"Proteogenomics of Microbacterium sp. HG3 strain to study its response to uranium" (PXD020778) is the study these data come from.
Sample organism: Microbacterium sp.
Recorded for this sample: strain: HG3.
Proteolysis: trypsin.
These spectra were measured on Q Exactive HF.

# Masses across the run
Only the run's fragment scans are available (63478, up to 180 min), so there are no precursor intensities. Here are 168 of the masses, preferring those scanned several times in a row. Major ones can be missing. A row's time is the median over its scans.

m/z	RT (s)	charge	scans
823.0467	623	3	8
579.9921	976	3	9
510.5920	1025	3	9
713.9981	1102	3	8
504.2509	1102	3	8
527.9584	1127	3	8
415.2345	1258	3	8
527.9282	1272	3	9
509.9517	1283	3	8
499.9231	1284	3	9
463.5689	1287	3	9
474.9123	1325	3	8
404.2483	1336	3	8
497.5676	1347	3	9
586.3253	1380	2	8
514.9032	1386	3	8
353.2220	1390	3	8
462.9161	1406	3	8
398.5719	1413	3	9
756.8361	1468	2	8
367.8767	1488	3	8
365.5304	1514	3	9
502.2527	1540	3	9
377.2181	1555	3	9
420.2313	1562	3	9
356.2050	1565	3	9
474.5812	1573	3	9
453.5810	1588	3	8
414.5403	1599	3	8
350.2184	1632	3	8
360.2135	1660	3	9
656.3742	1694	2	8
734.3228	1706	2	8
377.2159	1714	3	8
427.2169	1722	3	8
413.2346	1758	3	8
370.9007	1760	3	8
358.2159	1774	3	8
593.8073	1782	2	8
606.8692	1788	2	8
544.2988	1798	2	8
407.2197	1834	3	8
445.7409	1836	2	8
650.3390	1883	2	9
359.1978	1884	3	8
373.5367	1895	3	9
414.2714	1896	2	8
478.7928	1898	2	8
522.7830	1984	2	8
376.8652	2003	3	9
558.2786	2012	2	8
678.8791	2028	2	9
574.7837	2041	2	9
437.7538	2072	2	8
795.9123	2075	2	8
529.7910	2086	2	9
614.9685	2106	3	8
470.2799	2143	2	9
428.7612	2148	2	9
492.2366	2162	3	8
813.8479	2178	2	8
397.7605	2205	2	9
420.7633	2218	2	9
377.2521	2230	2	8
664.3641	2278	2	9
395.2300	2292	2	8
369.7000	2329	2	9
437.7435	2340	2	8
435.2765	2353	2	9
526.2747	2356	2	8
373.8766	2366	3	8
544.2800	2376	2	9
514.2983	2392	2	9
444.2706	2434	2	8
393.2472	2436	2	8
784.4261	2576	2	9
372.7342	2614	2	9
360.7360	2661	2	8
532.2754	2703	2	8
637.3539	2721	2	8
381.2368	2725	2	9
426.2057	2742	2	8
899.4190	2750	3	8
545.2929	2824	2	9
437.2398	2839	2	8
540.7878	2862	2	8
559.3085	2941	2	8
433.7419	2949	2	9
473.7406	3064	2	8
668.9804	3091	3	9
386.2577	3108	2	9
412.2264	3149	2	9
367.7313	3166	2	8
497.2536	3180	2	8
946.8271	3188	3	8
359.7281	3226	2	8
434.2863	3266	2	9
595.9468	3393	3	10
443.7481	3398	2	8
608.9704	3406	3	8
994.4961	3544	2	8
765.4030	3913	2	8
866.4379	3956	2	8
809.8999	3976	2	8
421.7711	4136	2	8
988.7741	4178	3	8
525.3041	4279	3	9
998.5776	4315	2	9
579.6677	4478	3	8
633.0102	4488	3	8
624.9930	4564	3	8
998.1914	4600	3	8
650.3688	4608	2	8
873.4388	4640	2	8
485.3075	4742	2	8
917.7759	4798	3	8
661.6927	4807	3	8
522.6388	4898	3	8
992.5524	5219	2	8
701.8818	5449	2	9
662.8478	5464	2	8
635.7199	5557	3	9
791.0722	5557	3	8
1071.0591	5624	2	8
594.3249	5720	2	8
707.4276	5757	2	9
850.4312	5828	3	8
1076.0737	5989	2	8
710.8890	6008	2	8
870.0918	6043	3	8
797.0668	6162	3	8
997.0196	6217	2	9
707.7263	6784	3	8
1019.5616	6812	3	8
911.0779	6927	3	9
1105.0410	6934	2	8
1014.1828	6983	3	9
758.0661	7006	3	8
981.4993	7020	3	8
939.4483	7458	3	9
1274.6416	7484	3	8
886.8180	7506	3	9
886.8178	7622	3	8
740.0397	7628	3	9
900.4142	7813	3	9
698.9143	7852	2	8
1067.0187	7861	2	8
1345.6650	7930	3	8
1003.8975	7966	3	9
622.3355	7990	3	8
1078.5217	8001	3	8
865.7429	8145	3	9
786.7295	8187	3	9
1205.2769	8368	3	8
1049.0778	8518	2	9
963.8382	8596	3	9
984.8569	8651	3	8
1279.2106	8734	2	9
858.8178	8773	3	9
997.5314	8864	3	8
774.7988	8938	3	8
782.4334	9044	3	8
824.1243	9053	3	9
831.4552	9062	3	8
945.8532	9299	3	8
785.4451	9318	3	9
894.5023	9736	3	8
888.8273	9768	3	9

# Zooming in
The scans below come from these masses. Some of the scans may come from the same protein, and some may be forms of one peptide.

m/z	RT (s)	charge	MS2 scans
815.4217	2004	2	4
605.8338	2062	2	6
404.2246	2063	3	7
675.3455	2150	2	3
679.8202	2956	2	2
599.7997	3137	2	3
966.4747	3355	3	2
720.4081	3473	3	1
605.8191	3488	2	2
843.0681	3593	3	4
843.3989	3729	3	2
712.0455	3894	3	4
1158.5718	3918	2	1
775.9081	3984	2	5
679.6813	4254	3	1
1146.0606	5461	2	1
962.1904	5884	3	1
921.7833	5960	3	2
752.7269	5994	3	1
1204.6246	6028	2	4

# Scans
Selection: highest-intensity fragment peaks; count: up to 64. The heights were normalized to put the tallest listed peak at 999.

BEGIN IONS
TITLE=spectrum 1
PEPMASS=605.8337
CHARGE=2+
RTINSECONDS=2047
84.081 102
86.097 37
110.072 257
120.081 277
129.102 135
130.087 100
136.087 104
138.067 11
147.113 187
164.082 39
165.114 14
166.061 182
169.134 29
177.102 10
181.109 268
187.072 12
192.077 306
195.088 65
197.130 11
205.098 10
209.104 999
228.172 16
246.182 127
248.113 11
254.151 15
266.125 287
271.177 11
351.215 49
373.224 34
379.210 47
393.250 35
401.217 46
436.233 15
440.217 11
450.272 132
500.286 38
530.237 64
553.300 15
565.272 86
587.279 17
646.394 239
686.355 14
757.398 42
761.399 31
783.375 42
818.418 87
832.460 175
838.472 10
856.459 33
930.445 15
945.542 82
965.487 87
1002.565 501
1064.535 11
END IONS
Leading candidate: AHGLGEPVGFVK
Confidence: confident
Protein: Dihydrolipoyl dehydrogenase (lpdA, A0ACD4B9U1, Microbacterium maritypicum)
Explained peaks: 84.081 (imm. K-NH3) | 86.097 (imm. L/I) | 110.072 (imm. H) | 120.081 (imm. F) | 129.102 (y1-H2O) | 130.087 (y1-NH3) | 147.113 (y1) | 169.134 (PV-CO internal) | 177.102 (GF-CO internal) | 181.109 (a2) | 187.072 (GE internal) | 195.088 (HG internal) | 197.130 (PV internal) | 205.098 (GF internal) | 209.104 (b2) | 228.172 (y2-H2O) | 246.182 (y2) | 248.113 (b3-H2O) | 254.151 (PVG internal) | 266.125 (b3) | 351.215 (a4) | 379.210 (b4) | 393.250 (y3) | 401.217 (PVGF internal) | 436.233 (b5) | 450.272 (y4) | 500.286 (PVGFV internal) | 565.272 (b6) | 646.394 (y6) | 761.399 (b8) | 818.418 (b9) | 832.460 (y8) | 945.542 (y9) | 965.487 (b10) | 1002.565 (y10)

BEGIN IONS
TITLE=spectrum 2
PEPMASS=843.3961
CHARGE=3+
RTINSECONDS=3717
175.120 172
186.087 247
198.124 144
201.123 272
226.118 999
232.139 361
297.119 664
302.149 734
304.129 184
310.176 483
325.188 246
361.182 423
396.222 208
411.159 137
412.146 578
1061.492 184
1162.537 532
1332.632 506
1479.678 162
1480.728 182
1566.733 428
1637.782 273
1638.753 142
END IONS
Leading candidate: ATFC[Carbamidomethyl]SPQVASFGLTEQQ[Deamidated]AKDEGR
Confidence: possible
Close rivals: ATFC[Carbamidomethyl]SPQVASFGLTEQ[Deamidated]QAKDEGR (possible)
The doubt is over which residue is modified.
Protein: Dihydrolipoyl dehydrogenase (lpdA, A0ACD4B9U1, Microbacterium maritypicum)
Explained peaks (first sequence): 175.120 (y1) | 198.124 (PQ-CO internal) | 226.118 (PQ internal) | 232.139 (y2) | 302.149 (b3-H2O) | 325.188 (PQV internal) | 361.182 (y3) | 396.222 (PQVA internal) | 1061.492 (y9) | 1162.537 (y10) | 1332.632 (y12) | 1566.733 (y14) | 1637.782 (y15)

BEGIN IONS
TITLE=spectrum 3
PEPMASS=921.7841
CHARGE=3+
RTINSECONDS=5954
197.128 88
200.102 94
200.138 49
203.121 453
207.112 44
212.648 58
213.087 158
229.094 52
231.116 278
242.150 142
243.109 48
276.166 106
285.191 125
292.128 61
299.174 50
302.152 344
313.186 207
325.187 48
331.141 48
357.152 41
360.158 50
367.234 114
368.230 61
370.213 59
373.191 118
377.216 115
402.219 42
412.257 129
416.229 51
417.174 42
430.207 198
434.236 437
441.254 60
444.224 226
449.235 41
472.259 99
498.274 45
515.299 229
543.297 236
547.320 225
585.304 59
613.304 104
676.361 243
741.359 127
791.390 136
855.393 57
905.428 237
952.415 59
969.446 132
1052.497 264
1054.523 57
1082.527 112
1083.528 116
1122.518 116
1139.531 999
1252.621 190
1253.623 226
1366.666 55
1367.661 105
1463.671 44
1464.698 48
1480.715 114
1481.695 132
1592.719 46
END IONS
Leading candidate: MVAAGLPDFGPVQNNISFNDEIGTTR
Confidence: confident
Explained peaks: 197.128 (PV internal) | 200.102 (AAG internal) | 203.121 (a2) | 213.087 (PD internal) | 229.094 (NN internal) | 231.116 (b2) | 242.150 (VAA internal) | 243.109 (QN internal) | 276.166 (y2) | 302.152 (b3) | 313.186 (AAGL internal) | 325.187 (PVQ internal) | 357.152 (QNN internal) | 360.158 (PDF internal) | 373.191 (b4) | 377.216 (y3) | 402.219 (a5) | 416.229 (y4-H2O) | 417.174 (PDFG internal) | 430.207 (b5) | 434.236 (y4) | 515.299 (a6) | 543.297 (b6) | 547.320 (y5) | 676.361 (y6) | 791.390 (y7) | 905.428 (y8) | 1052.497 (y9) | 1122.518 (y10-NH3) | 1139.531 (y10) | 1252.621 (y11) | 1253.623 (y11 iso1) | 1366.666 (y12) | 1463.671 (y13-NH3) | 1480.715 (y13)

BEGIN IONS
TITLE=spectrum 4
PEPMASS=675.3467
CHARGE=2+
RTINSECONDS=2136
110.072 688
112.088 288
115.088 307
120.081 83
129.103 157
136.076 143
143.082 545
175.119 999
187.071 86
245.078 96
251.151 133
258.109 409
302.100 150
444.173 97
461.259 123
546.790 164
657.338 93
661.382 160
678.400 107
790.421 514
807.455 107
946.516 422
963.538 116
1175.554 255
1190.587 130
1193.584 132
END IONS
Leading candidate: AADEGVETVFRR
Confidence: confident
Protein: Kojibiose phosphorylase (MLI01_04840, A0A4Y4B456, Microbacterium maritypicum)
Explained peaks: 112.088 (imm. R-NH3) | 115.088 (a2) | 120.081 (imm. F) | 143.082 (b2) | 175.119 (y1) | 187.071 (AD internal) | 245.078 (DE internal) | 258.109 (b3) | 302.100 (DEG internal) | 444.173 (b5) | 461.259 (y3-NH3) | 546.790 (y9^2) | 661.382 (y5-NH3) | 678.400 (y5) | 790.421 (y6-NH3) | 807.455 (y6) | 946.516 (y8-NH3) | 963.538 (y8) | 1190.587 (y10-NH3)

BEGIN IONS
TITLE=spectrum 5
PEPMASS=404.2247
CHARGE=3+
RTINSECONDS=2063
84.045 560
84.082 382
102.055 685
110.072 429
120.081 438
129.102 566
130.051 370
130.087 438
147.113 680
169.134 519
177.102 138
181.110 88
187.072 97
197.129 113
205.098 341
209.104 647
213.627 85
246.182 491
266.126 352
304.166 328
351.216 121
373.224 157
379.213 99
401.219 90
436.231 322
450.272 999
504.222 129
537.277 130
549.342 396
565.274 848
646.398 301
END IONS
The same neutral mass as scan 1, in a different charge state and at about the same time. Shared peaks include that scan's b3, b4, b5, b6, y1, y2, y4 and y6.
Leading candidate: AHGLGEPVGFVK
Confidence: confident
Protein: Dihydrolipoyl dehydrogenase (lpdA, A0ACD4B9U1, Microbacterium maritypicum)
Explained peaks: 84.045 (imm. E-H2O) | 84.082 (imm. K-NH3) | 102.055 (imm. E) | 110.072 (imm. H) | 120.081 (imm. F) | 129.102 (y1-H2O) | 130.087 (y1-NH3) | 147.113 (y1) | 177.102 (GF-CO internal) | 181.110 (a2) | 187.072 (GE internal) | 197.129 (y3^2) | 205.098 (GF internal) | 209.104 (b2) | 246.182 (y2) | 266.126 (b3) | 304.166 (VGF internal) | 351.216 (a4) | 379.213 (b4) | 401.219 (PVGF internal) | 436.231 (b5) | 450.272 (y4) | 537.277 (a6) | 549.342 (y5) | 565.274 (b6) | 646.398 (y6)

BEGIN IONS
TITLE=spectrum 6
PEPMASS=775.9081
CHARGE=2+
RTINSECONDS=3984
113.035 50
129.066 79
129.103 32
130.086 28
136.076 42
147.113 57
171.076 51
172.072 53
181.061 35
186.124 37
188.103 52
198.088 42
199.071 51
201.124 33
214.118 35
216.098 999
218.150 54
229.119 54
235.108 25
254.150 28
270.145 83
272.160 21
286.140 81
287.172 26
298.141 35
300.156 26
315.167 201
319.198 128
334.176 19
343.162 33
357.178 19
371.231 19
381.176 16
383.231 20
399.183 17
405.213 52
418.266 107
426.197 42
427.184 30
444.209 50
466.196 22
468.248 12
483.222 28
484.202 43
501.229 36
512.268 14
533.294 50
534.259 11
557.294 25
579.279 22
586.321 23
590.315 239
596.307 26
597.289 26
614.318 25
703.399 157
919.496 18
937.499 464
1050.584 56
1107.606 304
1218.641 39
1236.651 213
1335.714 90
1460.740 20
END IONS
Leading candidate: TNVEGIYAIGDVTAK
Confidence: confident
Protein: Dihydrolipoyl dehydrogenase (lpdA, A0ACD4B9U1, Microbacterium maritypicum)
Explained peaks: 129.103 (y1-H2O) | 130.086 (y1-NH3) | 136.076 (imm. Y) | 147.113 (y1) | 186.124 (NV-CO internal) | 188.103 (a2) | 198.088 (b2-H2O) | 199.071 (b2-NH3) | 201.124 (y2-NH3) | 214.118 (NV internal) | 216.098 (b2) | 218.150 (y2) | 229.119 (VE internal) | 235.108 (YA internal) | 254.150 (VTA-H2O internal) | 272.160 (VTA internal) | 286.140 (VEG internal) | 287.172 (a3) | 298.141 (b3-NH3) | 300.156 (EGI internal) | 315.167 (b3) | 319.198 (y3) | 334.176 (GIY internal) | 343.162 (NVE internal) | 357.178 (AIGD internal) | 405.213 (GIYA internal) | 418.266 (y4) | 426.197 (b4-H2O) | 427.184 (b4-NH3) | 444.209 (b4) | 483.222 (b5-H2O) | 484.202 (b5-NH3) | 501.229 (b5) | 533.294 (y5) | 586.321 (a6) | 590.315 (y6) | 596.307 (b6-H2O) | 597.289 (b6-NH3) | 614.318 (b6) | 703.399 (y7) | 919.496 (y9-H2O) | 937.499 (y9) | 1050.584 (y10) | 1107.606 (y11) | 1218.641 (y12-H2O) | 1236.651 (y12) | 1335.714 (y13)

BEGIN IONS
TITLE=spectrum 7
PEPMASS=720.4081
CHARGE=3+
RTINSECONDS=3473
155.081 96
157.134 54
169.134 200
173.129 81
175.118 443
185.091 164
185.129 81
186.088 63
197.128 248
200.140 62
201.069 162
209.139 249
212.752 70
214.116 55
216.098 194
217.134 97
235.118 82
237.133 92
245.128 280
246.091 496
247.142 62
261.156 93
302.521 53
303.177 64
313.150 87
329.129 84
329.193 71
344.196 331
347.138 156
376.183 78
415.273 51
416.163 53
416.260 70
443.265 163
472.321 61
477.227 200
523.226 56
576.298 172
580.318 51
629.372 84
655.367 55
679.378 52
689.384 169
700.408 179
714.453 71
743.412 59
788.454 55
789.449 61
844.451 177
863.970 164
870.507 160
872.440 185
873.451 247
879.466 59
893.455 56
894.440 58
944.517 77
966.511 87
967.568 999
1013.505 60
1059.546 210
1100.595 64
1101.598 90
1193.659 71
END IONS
Leading candidate: VPFVVHEANAKPGLANVLGAR
Confidence: confident
Protein: UDP-N-acetylglucosamine--N-acetylmuramyl-(Pentapeptide) pyrophosphoryl-undecaprenol N-acetylglucosamine transferase (NMQ05_07175, A0ACD4BA64, Microbacterium maritypicum)
Explained peaks: 169.134 (a2) | 175.118 (y1) | 197.128 (b2) | 303.177 (y3) | 344.196 (b3) | 415.273 (a4) | 416.260 (y4) | 443.265 (b4) | 629.372 (y6) | 700.408 (y7) | 863.970 (b17-NH3^2) | 870.507 (y9) | 879.466 (b8) | 967.568 (y10)

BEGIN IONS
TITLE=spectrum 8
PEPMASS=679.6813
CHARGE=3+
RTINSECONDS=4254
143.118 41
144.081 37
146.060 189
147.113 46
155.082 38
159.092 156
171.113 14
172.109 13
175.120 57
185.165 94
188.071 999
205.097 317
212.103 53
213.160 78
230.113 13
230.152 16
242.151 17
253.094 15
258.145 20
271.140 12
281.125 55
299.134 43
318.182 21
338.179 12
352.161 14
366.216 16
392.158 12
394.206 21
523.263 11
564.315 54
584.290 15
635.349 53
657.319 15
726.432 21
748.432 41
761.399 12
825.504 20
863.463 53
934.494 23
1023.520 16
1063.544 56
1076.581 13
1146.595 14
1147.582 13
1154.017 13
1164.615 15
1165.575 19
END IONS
Leading candidate: LVVDHALDAETKEPGGSIW
Confidence: confident
Explained peaks: 159.092 (imm. W) | 185.165 (a2) | 205.097 (y1) | 212.103 (PGG internal) | 213.160 (b2) | 258.145 (GSI internal) | 299.134 (PGGS internal) | 318.182 (y2) | 352.161 (VDH internal) | 564.315 (b5) | 635.349 (b6) | 748.432 (b7) | 863.463 (b8) | 934.494 (b9) | 1063.544 (b10)

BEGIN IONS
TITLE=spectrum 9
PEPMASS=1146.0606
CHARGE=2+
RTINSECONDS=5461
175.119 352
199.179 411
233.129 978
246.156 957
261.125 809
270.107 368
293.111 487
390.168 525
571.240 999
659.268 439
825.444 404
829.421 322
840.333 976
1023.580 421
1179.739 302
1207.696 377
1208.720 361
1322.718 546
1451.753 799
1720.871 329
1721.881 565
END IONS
Leading candidate: LRIEPTDVVAIDEPGDPYEY
Confidence: probable
Protein: TIGR03943 family protein (F6W70_00450, A0A4Y4B8Z3, Microbacterium maritypicum)
Explained peaks: 270.107 (PGD internal) | 293.111 (y2-H2O) | 571.240 (y4) | 659.268 (PGDPYE internal) | 825.444 (b7) | 840.333 (y7) | 1023.580 (b9) | 1207.696 (b11) | 1322.718 (b12) | 1451.753 (b13) | 1720.871 (b16) | 1721.881 (b16 iso1)

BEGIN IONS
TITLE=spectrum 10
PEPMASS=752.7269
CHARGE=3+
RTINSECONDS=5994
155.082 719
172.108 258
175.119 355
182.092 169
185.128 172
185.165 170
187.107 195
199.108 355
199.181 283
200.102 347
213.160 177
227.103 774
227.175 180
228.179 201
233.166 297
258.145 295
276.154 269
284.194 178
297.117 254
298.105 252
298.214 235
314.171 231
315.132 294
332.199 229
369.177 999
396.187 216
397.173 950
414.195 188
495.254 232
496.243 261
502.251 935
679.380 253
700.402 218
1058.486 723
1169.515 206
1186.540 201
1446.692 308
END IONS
Leading candidate: QADVVLALFLQGNHFTPEEK
Confidence: probable
Protein: Kojibiose phosphorylase (MLI01_04840, A0A4Y4B456, Microbacterium maritypicum)
Explained peaks: 172.108 (a2) | 182.092 (b2-H2O) | 185.128 (LA internal) | 185.165 (VL-CO internal) | 199.108 (TP internal) | 200.102 (b2) | 213.160 (VL internal) | 227.103 (PE internal) | 258.145 (y2-H2O) | 276.154 (y2) | 284.194 (VLA internal) | 297.117 (b3-H2O) | 298.105 (b3-NH3) | 298.214 (LAL internal) | 314.171 (DVV internal) | 315.132 (b3) | 396.187 (b4-H2O) | 397.173 (b4-NH3) | 414.195 (b4) | 495.254 (b5-H2O) | 496.243 (b5-NH3) | 502.251 (y4) | 679.380 (b7-H2O) | 1058.486 (y9) | 1169.515 (y10-NH3) | 1186.540 (y10) | 1446.692 (y12)

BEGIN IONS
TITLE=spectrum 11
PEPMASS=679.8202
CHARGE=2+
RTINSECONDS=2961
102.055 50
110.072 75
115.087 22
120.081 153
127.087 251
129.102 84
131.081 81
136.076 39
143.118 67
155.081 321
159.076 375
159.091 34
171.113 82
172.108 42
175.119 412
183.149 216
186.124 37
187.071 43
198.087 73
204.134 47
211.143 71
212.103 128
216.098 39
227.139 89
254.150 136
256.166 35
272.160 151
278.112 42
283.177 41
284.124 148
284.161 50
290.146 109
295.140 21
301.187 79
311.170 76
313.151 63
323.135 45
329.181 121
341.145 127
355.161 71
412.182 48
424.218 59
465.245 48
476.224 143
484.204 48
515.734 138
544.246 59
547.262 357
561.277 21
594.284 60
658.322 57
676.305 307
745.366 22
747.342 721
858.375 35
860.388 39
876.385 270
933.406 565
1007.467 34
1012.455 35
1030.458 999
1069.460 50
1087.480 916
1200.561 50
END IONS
Leading candidate: TGLGPGEAEAWDR
Confidence: confident
Protein: Kojibiose phosphorylase (MLI01_04840, A0A4Y4B456, Microbacterium maritypicum)
Explained peaks: 102.055 (imm. E) | 127.087 (GP-CO internal) | 131.081 (a2) | 143.118 (GL-CO internal) | 155.081 (GP internal) | 159.076 (b2) | 159.091 (imm. W) | 171.113 (GL internal) | 175.119 (y1) | 187.071 (GE internal) | 212.103 (GPG internal) | 254.150 (b3-H2O) | 272.160 (b3) | 284.124 (PGE internal) | 290.146 (y2) | 301.187 (a4) | 311.170 (b4-H2O) | 329.181 (b4) | 341.145 (GPGE internal) | 355.161 (PGEA internal) | 465.245 (b6-H2O) | 476.224 (y3) | 484.204 (PGEAE internal) | 515.734 (y9^2) | 544.246 (y10^2) | 547.262 (y4) | 594.284 (b7-H2O) | 676.305 (y5) | 747.342 (y6) | 858.375 (y7-H2O) | 876.385 (y7) | 933.406 (y8) | 1012.455 (y9-H2O) | 1030.458 (y9) | 1069.460 (y10-H2O) | 1087.480 (y10) | 1200.561 (y11)

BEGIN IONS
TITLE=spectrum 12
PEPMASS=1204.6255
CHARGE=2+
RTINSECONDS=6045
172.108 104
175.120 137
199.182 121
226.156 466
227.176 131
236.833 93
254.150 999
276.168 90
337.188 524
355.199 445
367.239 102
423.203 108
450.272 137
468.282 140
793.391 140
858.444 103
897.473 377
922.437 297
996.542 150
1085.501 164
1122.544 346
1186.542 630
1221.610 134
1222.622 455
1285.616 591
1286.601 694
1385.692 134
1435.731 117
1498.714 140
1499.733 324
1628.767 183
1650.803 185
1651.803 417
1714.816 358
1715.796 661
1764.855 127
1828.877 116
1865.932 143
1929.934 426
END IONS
Leading candidate: LLPGVTLSENVVTYEEQIM[Oxidation]TR
Confidence: confident
Protein: Dihydrolipoyl dehydrogenase (lpdA, A0ACD4B9U1, Microbacterium maritypicum)
Explained peaks: 175.120 (y1) | 199.182 (a2) | 227.176 (b2) | 254.150 (PGV internal) | 276.168 (y2) | 355.199 (PGVT internal) | 423.203 (y3) | 468.282 (PGVTL internal) | 793.391 (y6) | 922.437 (y7) | 1085.501 (y8) | 1122.544 (y9-CH4SO) | 1186.542 (y9) | 1221.610 (y10-CH4SO) | 1285.616 (y10) | 1498.714 (y12) | 1650.803 (y14-CH4SO) | 1714.816 (y14)

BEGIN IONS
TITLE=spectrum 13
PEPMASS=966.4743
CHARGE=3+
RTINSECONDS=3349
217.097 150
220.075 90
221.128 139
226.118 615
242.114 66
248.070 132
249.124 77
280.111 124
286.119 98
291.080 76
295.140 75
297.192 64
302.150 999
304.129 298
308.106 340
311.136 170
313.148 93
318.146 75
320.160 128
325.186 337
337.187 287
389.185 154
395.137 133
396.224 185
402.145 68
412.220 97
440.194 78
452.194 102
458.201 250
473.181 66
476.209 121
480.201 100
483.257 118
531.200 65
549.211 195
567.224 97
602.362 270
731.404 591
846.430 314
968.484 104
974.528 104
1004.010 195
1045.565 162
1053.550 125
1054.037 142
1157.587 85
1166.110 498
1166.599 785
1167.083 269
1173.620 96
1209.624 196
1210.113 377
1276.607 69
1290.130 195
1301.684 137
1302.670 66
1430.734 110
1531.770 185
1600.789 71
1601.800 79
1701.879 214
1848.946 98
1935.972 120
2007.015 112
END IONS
Leading candidate: ATFC[Carbamidomethyl]SPQVASFGLTEQQAKDEGREIK
Confidence: confident
Protein: Dihydrolipoyl dehydrogenase (lpdA, A0ACD4B9U1, Microbacterium maritypicum)
Explained peaks: 220.075 (C[Carbamidomethyl]S-CO internal) | 221.128 (TF-CO internal) | 226.118 (PQ internal) | 248.070 (C[Carbamidomethyl]S internal) | 249.124 (TF internal) | 280.111 (FC[Carbamidomethyl]-CO internal) | 295.140 (SPQ-H2O internal) | 302.150 (b3-H2O) | 308.106 (FC[Carbamidomethyl] internal) | 313.148 (SPQ internal) | 320.160 (b3) | 325.186 (PQV internal) | 395.137 (FC[Carbamidomethyl]S internal) | 396.224 (PQVA internal) | 412.220 (SPQV internal) | 458.201 (DEGR internal) | 473.181 (C[Carbamidomethyl]SPQ internal) | 483.257 (PQVAS internal) | 549.211 (b5-H2O) | 567.224 (b5) | 602.362 (y5) | 731.404 (y6) | 846.430 (y7) | 968.484 (y17^2) | 974.528 (y8) | 1004.010 (y18^2) | 1045.565 (y9) | 1053.550 (y19^2) | 1157.587 (y21-NH3^2) | 1166.110 (y21^2) | 1173.620 (y10) | 1209.624 (y22^2) | 1301.684 (y11) | 1430.734 (y12) | 1531.770 (y13) | 1701.879 (y15) | 1848.946 (y16) | 1935.972 (y17) | 2007.015 (y18)

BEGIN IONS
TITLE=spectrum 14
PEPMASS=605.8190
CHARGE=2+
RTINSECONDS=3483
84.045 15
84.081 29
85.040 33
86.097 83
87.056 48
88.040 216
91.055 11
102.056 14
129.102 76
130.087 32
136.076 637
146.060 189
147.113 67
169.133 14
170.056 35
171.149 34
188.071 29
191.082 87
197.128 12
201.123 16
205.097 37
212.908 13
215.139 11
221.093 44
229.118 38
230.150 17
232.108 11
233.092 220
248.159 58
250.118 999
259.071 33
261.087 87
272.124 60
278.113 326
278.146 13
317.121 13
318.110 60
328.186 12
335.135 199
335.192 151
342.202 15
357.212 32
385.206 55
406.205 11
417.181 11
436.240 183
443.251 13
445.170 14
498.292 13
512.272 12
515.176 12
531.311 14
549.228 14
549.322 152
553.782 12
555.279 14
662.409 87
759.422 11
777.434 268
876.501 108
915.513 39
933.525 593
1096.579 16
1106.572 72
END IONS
Leading candidate: NYGVDILTSTK
Confidence: confident
Protein: Dihydrolipoyl dehydrogenase (lpdA, A0ACD4B9U1, Microbacterium maritypicum)
Explained peaks: 84.081 (imm. K-NH3) | 86.097 (imm. L/I) | 87.056 (a1) | 88.040 (imm. D) | 129.102 (y1-H2O) | 130.087 (y1-NH3) | 136.076 (imm. Y) | 147.113 (y1) | 197.128 (LT-H2O internal) | 201.123 (DI-CO internal) | 215.139 (LT internal) | 221.093 (YG internal) | 229.118 (DI internal) | 230.150 (y2-H2O) | 248.159 (y2) | 250.118 (a2) | 261.087 (b2-NH3) | 272.124 (GVD internal) | 278.113 (b2) | 317.121 (b3-H2O) | 318.110 (b3-NH3) | 328.186 (VDI internal) | 335.135 (b3) | 335.192 (y3) | 342.202 (DIL internal) | 385.206 (GVDI internal) | 417.181 (b4-NH3) | 436.240 (y4) | 443.251 (DILT internal) | 531.311 (y5-H2O) | 549.228 (b5) | 549.322 (y5) | 662.409 (y6) | 759.422 (y7-H2O) | 777.434 (y7) | 876.501 (y8) | 915.513 (y9-H2O) | 933.525 (y9) | 1096.579 (y10)

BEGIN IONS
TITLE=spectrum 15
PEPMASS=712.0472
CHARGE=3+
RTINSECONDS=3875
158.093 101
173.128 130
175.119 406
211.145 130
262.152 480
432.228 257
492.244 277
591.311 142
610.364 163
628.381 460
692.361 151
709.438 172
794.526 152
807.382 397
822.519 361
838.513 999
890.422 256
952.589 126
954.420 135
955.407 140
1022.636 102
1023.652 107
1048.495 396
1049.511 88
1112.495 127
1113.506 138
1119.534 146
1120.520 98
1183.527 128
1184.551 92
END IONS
Leading candidate: RISVATPLLASAM[Oxidation]DTVTESR
Confidence: confident
Explained peaks: 158.093 (y1-NH3) | 175.119 (y1) | 211.145 (PL internal) | 262.152 (y2) | 492.244 (y4) | 591.311 (y5) | 610.364 (b6-H2O) | 628.381 (b6) | 692.361 (y6) | 807.382 (y7) | 838.513 (b8) | 890.422 (y8-CH4SO) | 954.420 (y8) | 1022.636 (b10) | 1048.495 (y10-CH4SO) | 1112.495 (y10) | 1113.506 (y10 iso1) | 1119.534 (y11-CH4SO) | 1183.527 (y11)

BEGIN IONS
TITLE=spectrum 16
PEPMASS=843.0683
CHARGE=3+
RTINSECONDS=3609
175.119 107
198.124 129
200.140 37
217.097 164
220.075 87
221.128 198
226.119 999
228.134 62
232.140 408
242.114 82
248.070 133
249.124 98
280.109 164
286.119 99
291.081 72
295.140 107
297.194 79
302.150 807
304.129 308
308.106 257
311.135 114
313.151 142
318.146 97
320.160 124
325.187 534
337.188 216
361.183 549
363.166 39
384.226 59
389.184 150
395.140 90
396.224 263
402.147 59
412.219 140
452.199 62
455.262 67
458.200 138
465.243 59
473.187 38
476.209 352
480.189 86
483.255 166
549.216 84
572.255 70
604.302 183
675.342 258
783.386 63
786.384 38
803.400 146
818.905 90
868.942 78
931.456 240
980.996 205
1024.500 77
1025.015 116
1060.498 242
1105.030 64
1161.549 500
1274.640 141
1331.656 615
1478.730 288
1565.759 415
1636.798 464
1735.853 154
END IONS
Relative to scan 13, the neutral mass is about 370.22 Da lighter. Shared peaks include scan 13's b3. Shifted by that mass: that scan's y5 to 232.140 (y2 here), y6 to 361.183 (y3 here), y7 to 476.209 (y4 here), y8 to 604.302 (y5 here), y9 to 675.342 (y6 here).
Leading candidate: ATFC[Carbamidomethyl]SPQVASFGLTEQQAKDEGR
Confidence: confident
Protein: Dihydrolipoyl dehydrogenase (lpdA, A0ACD4B9U1, Microbacterium maritypicum)
Explained peaks: 175.119 (y1) | 198.124 (PQ-CO internal) | 200.140 (AK internal) | 220.075 (C[Carbamidomethyl]S-CO internal) | 221.128 (TF-CO internal) | 226.119 (PQ internal) | 228.134 (QV internal) | 232.140 (y2) | 248.070 (C[Carbamidomethyl]S internal) | 249.124 (TF internal) | 280.109 (FC[Carbamidomethyl]-CO internal) | 295.140 (SPQ-H2O internal) | 302.150 (b3-H2O) | 308.106 (FC[Carbamidomethyl] internal) | 313.151 (SPQ internal) | 320.160 (b3) | 325.187 (PQV internal) | 361.183 (y3) | 363.166 (ASFG internal) | 395.140 (FC[Carbamidomethyl]S internal) | 396.224 (PQVA internal) | 412.219 (SPQV internal) | 452.199 (a4) | 458.200 (y4-H2O) | 476.209 (y4) | 480.189 (b4) | 483.255 (PQVAS internal) | 549.216 (b5-H2O) | 604.302 (y5) | 675.342 (y6) | 783.386 (y14^2) | 786.384 (y7-NH3) | 803.400 (y7) | 818.905 (y15^2) | 931.456 (y8) | 980.996 (y18^2) | 1024.500 (y19^2) | 1060.498 (y9) | 1161.549 (y10) | 1274.640 (y11) | 1331.656 (y12) | 1478.730 (y13) | 1565.759 (y14) | 1636.798 (y15) | 1735.853 (y16)

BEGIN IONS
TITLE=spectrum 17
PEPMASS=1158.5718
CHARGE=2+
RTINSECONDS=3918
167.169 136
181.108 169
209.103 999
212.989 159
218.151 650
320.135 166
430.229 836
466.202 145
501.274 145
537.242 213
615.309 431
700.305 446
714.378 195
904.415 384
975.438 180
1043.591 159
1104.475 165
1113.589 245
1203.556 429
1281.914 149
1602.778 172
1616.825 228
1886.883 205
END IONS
Leading candidate: HAEQAYGFAEVGQTIVNAPDAK
Confidence: confident
Protein: Kojibiose phosphorylase (MLI01_04840, A0A4Y4B456, Microbacterium maritypicum)
Explained peaks: 181.108 (a2) | 209.103 (b2) | 218.151 (y2) | 320.135 (b3-H2O) | 430.229 (y4) | 466.202 (b4) | 501.274 (y5) | 537.242 (b5) | 615.309 (y6) | 700.305 (b6) | 714.378 (y7) | 975.438 (b9) | 1104.475 (b10) | 1113.589 (y11) | 1203.556 (b11) | 1616.825 (y16) | 1886.883 (b18)

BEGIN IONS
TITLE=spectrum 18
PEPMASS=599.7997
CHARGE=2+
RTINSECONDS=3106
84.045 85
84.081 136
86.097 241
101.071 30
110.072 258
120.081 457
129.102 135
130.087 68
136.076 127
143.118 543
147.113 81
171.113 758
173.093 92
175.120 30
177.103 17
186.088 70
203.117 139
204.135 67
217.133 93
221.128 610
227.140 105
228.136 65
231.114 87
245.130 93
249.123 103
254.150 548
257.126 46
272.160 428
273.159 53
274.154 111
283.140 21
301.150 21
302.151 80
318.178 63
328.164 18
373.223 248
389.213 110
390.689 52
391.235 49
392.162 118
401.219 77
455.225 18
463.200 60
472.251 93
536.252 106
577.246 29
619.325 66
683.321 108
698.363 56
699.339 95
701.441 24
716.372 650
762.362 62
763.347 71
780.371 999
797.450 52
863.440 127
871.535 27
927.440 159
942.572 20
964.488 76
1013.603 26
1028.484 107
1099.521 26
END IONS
Leading candidate: VATFPFM[Oxidation]ANGK
Confidence: confident
Protein: Dihydrolipoyl dehydrogenase (lpdA, A0ACD4B9U1, Microbacterium maritypicum)
Explained peaks: 84.081 (imm. K-NH3) | 120.081 (imm. F) | 129.102 (y1-H2O) | 130.087 (y1-NH3) | 143.118 (a2) | 147.113 (y1) | 171.113 (b2) | 173.093 (AT internal) | 186.088 (AN internal) | 204.135 (y2) | 217.133 (FP-CO internal) | 221.128 (TF-CO internal) | 231.114 (TF-H2O internal) | 245.130 (FP internal) | 249.123 (TF internal) | 254.150 (b3-H2O) | 272.160 (b3) | 301.150 (y3-NH3) | 318.178 (y3) | 389.213 (y4) | 390.689 (y7^2) | 392.162 (PFM[Oxidation] internal) | 401.219 (b4-H2O) | 463.200 (PFM[Oxidation]A internal) | 472.251 (y5-CH4SO) | 536.252 (y5) | 577.246 (PFM[Oxidation]AN internal) | 683.321 (y6) | 716.372 (y7-CH4SO) | 763.347 (y7-NH3) | 780.371 (y7) | 863.440 (y8-CH4SO) | 927.440 (y8) | 964.488 (y9-CH4SO) | 1028.484 (y9) | 1099.521 (y10)

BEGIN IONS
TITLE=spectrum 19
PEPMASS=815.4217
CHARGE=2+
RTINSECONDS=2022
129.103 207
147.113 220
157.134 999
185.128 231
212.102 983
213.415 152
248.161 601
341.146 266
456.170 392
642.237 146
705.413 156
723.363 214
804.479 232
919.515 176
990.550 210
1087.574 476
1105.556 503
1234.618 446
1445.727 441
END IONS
Leading candidate: ALPNEDADVSKEITK
Confidence: confident
Protein: Dihydrolipoyl dehydrogenase (lpdA, A0ACD4B9U1, Microbacterium maritypicum)
Explained peaks: 129.103 (y1-H2O) | 147.113 (y1) | 157.134 (a2) | 185.128 (b2) | 212.102 (PN internal) | 248.161 (y2) | 341.146 (PNE internal) | 456.170 (PNED internal) | 642.237 (PNEDAD internal) | 705.413 (y6) | 723.363 (y13^2) | 804.479 (y7) | 919.515 (y8) | 990.550 (y9) | 1087.574 (y10-H2O) | 1105.556 (y10) | 1234.618 (y11) | 1445.727 (y13)

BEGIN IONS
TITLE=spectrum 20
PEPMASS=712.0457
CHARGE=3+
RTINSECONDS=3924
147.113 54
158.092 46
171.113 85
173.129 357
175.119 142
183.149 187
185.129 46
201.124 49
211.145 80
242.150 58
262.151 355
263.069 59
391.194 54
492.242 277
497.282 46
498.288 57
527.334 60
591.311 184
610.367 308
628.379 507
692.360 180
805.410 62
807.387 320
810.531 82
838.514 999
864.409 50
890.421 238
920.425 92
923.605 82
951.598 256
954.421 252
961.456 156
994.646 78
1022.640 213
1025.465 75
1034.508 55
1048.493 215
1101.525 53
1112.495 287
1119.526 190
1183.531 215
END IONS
Same precursor as scan 15. The peaks in common include that scan's y2, y4, y5, y6, y7, y8, y10 and y11.
Leading candidate: RISVATPLLASAM[Oxidation]DTVTESR
Confidence: confident
Explained peaks: 158.092 (y1-NH3) | 171.113 (VA internal) | 173.129 (IS-CO internal) | 175.119 (y1) | 183.149 (PL-CO internal) | 185.129 (LA internal) | 201.124 (IS internal) | 211.145 (PL internal) | 262.151 (y2) | 263.069 (M[Oxidation]D internal) | 391.194 (y3) | 492.242 (y4) | 527.334 (b5) | 591.311 (y5) | 610.367 (b6-H2O) | 628.379 (b6) | 692.360 (y6) | 807.387 (y7) | 838.514 (b8) | 890.421 (y8-CH4SO) | 923.605 (a9) | 951.598 (b9) | 954.421 (y8) | 961.456 (y9-CH4SO) | 994.646 (a10) | 1022.640 (b10) | 1025.465 (y9) | 1048.493 (y10-CH4SO) | 1112.495 (y10) | 1119.526 (y11-CH4SO) | 1183.531 (y11)

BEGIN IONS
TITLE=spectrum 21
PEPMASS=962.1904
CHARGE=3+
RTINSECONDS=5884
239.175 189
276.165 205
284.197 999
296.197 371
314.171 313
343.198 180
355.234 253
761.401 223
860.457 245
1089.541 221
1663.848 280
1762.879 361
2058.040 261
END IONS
Leading candidate: AVLAEATGLPVVVEKDTTSAAVGELWTR at M+1
Confidence: probable
Explained peaks: 276.165 (y2) | 284.197 (b3) | 296.197 (PVV internal) | 314.171 (LAE internal) | 343.198 (ATGL internal) | 355.234 (b4) | 761.401 (y6) | 860.457 (y7) | 1663.848 (y15) | 1762.879 (y16)

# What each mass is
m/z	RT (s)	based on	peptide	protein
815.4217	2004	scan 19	ALPNEDADVSKEITK	lpdA
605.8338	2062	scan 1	AHGLGEPVGFVK	lpdA
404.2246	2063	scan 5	AHGLGEPVGFVK	lpdA
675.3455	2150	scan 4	AADEGVETVFRR	Kojibiose phosphorylase (A0A4Y4B456)
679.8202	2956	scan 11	TGLGPGEAEAWDR	Kojibiose phosphorylase (A0A4Y4B456)
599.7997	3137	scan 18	VATFPFM[Oxidation]ANGK	lpdA
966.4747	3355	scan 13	ATFC[Carbamidomethyl]SPQVASFGLTEQQAKDEGREIK	lpdA
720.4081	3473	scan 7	VPFVVHEANAKPGLANVLGAR	UDP-N-acetylglucosamine--N-acetylmuramyl-(Pentapeptide) pyrophosphoryl-undecaprenol N-acetylglucosamine transferase (A0ACD4BA64)
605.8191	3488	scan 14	NYGVDILTSTK	lpdA
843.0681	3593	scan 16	ATFC[Carbamidomethyl]SPQVASFGLTEQQAKDEGR	lpdA
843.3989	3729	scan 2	ATFC[Carbamidomethyl]SPQVASFGLTEQQ[Deamidated]AKDEGR (site uncertain)	lpdA
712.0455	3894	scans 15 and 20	RISVATPLLASAM[Oxidation]DTVTESR	-
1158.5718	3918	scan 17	HAEQAYGFAEVGQTIVNAPDAK	Kojibiose phosphorylase (A0A4Y4B456)
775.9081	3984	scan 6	TNVEGIYAIGDVTAK	lpdA
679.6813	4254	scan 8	LVVDHALDAETKEPGGSIW	-
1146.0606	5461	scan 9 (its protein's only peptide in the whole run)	LRIEPTDVVAIDEPGDPYEY	TIGR03943 family protein (A0A4Y4B8Z3) (rests on one peptide)
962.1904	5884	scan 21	AVLAEATGLPVVVEKDTTSAAVGELWTR at M+1	-
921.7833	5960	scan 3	MVAAGLPDFGPVQNNISFNDEIGTTR	-
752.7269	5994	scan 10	QADVVLALFLQGNHFTPEEK	Kojibiose phosphorylase (A0A4Y4B456)
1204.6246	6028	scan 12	LLPGVTLSENVVTYEEQIM[Oxidation]TR	lpdA

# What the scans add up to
- Scans 1, 2, 5, 6, 12, 13, 14, 16, 18 and 19: 8 peptides of Dihydrolipoyl dehydrogenase (lpdA, A0ACD4B9U1, Microbacterium maritypicum). These scans cover residues 148-168, 206-220, 224-234, 300-314 and 349-397 of its 465 residues.
- Scans 4, 10, 11 and 17: 4 peptides of Kojibiose phosphorylase (MLI01_04840, A0A4Y4B456, Microbacterium maritypicum). These scans cover residues 66-87, 299-310, 553-565 and 622-641 of its 834 residues.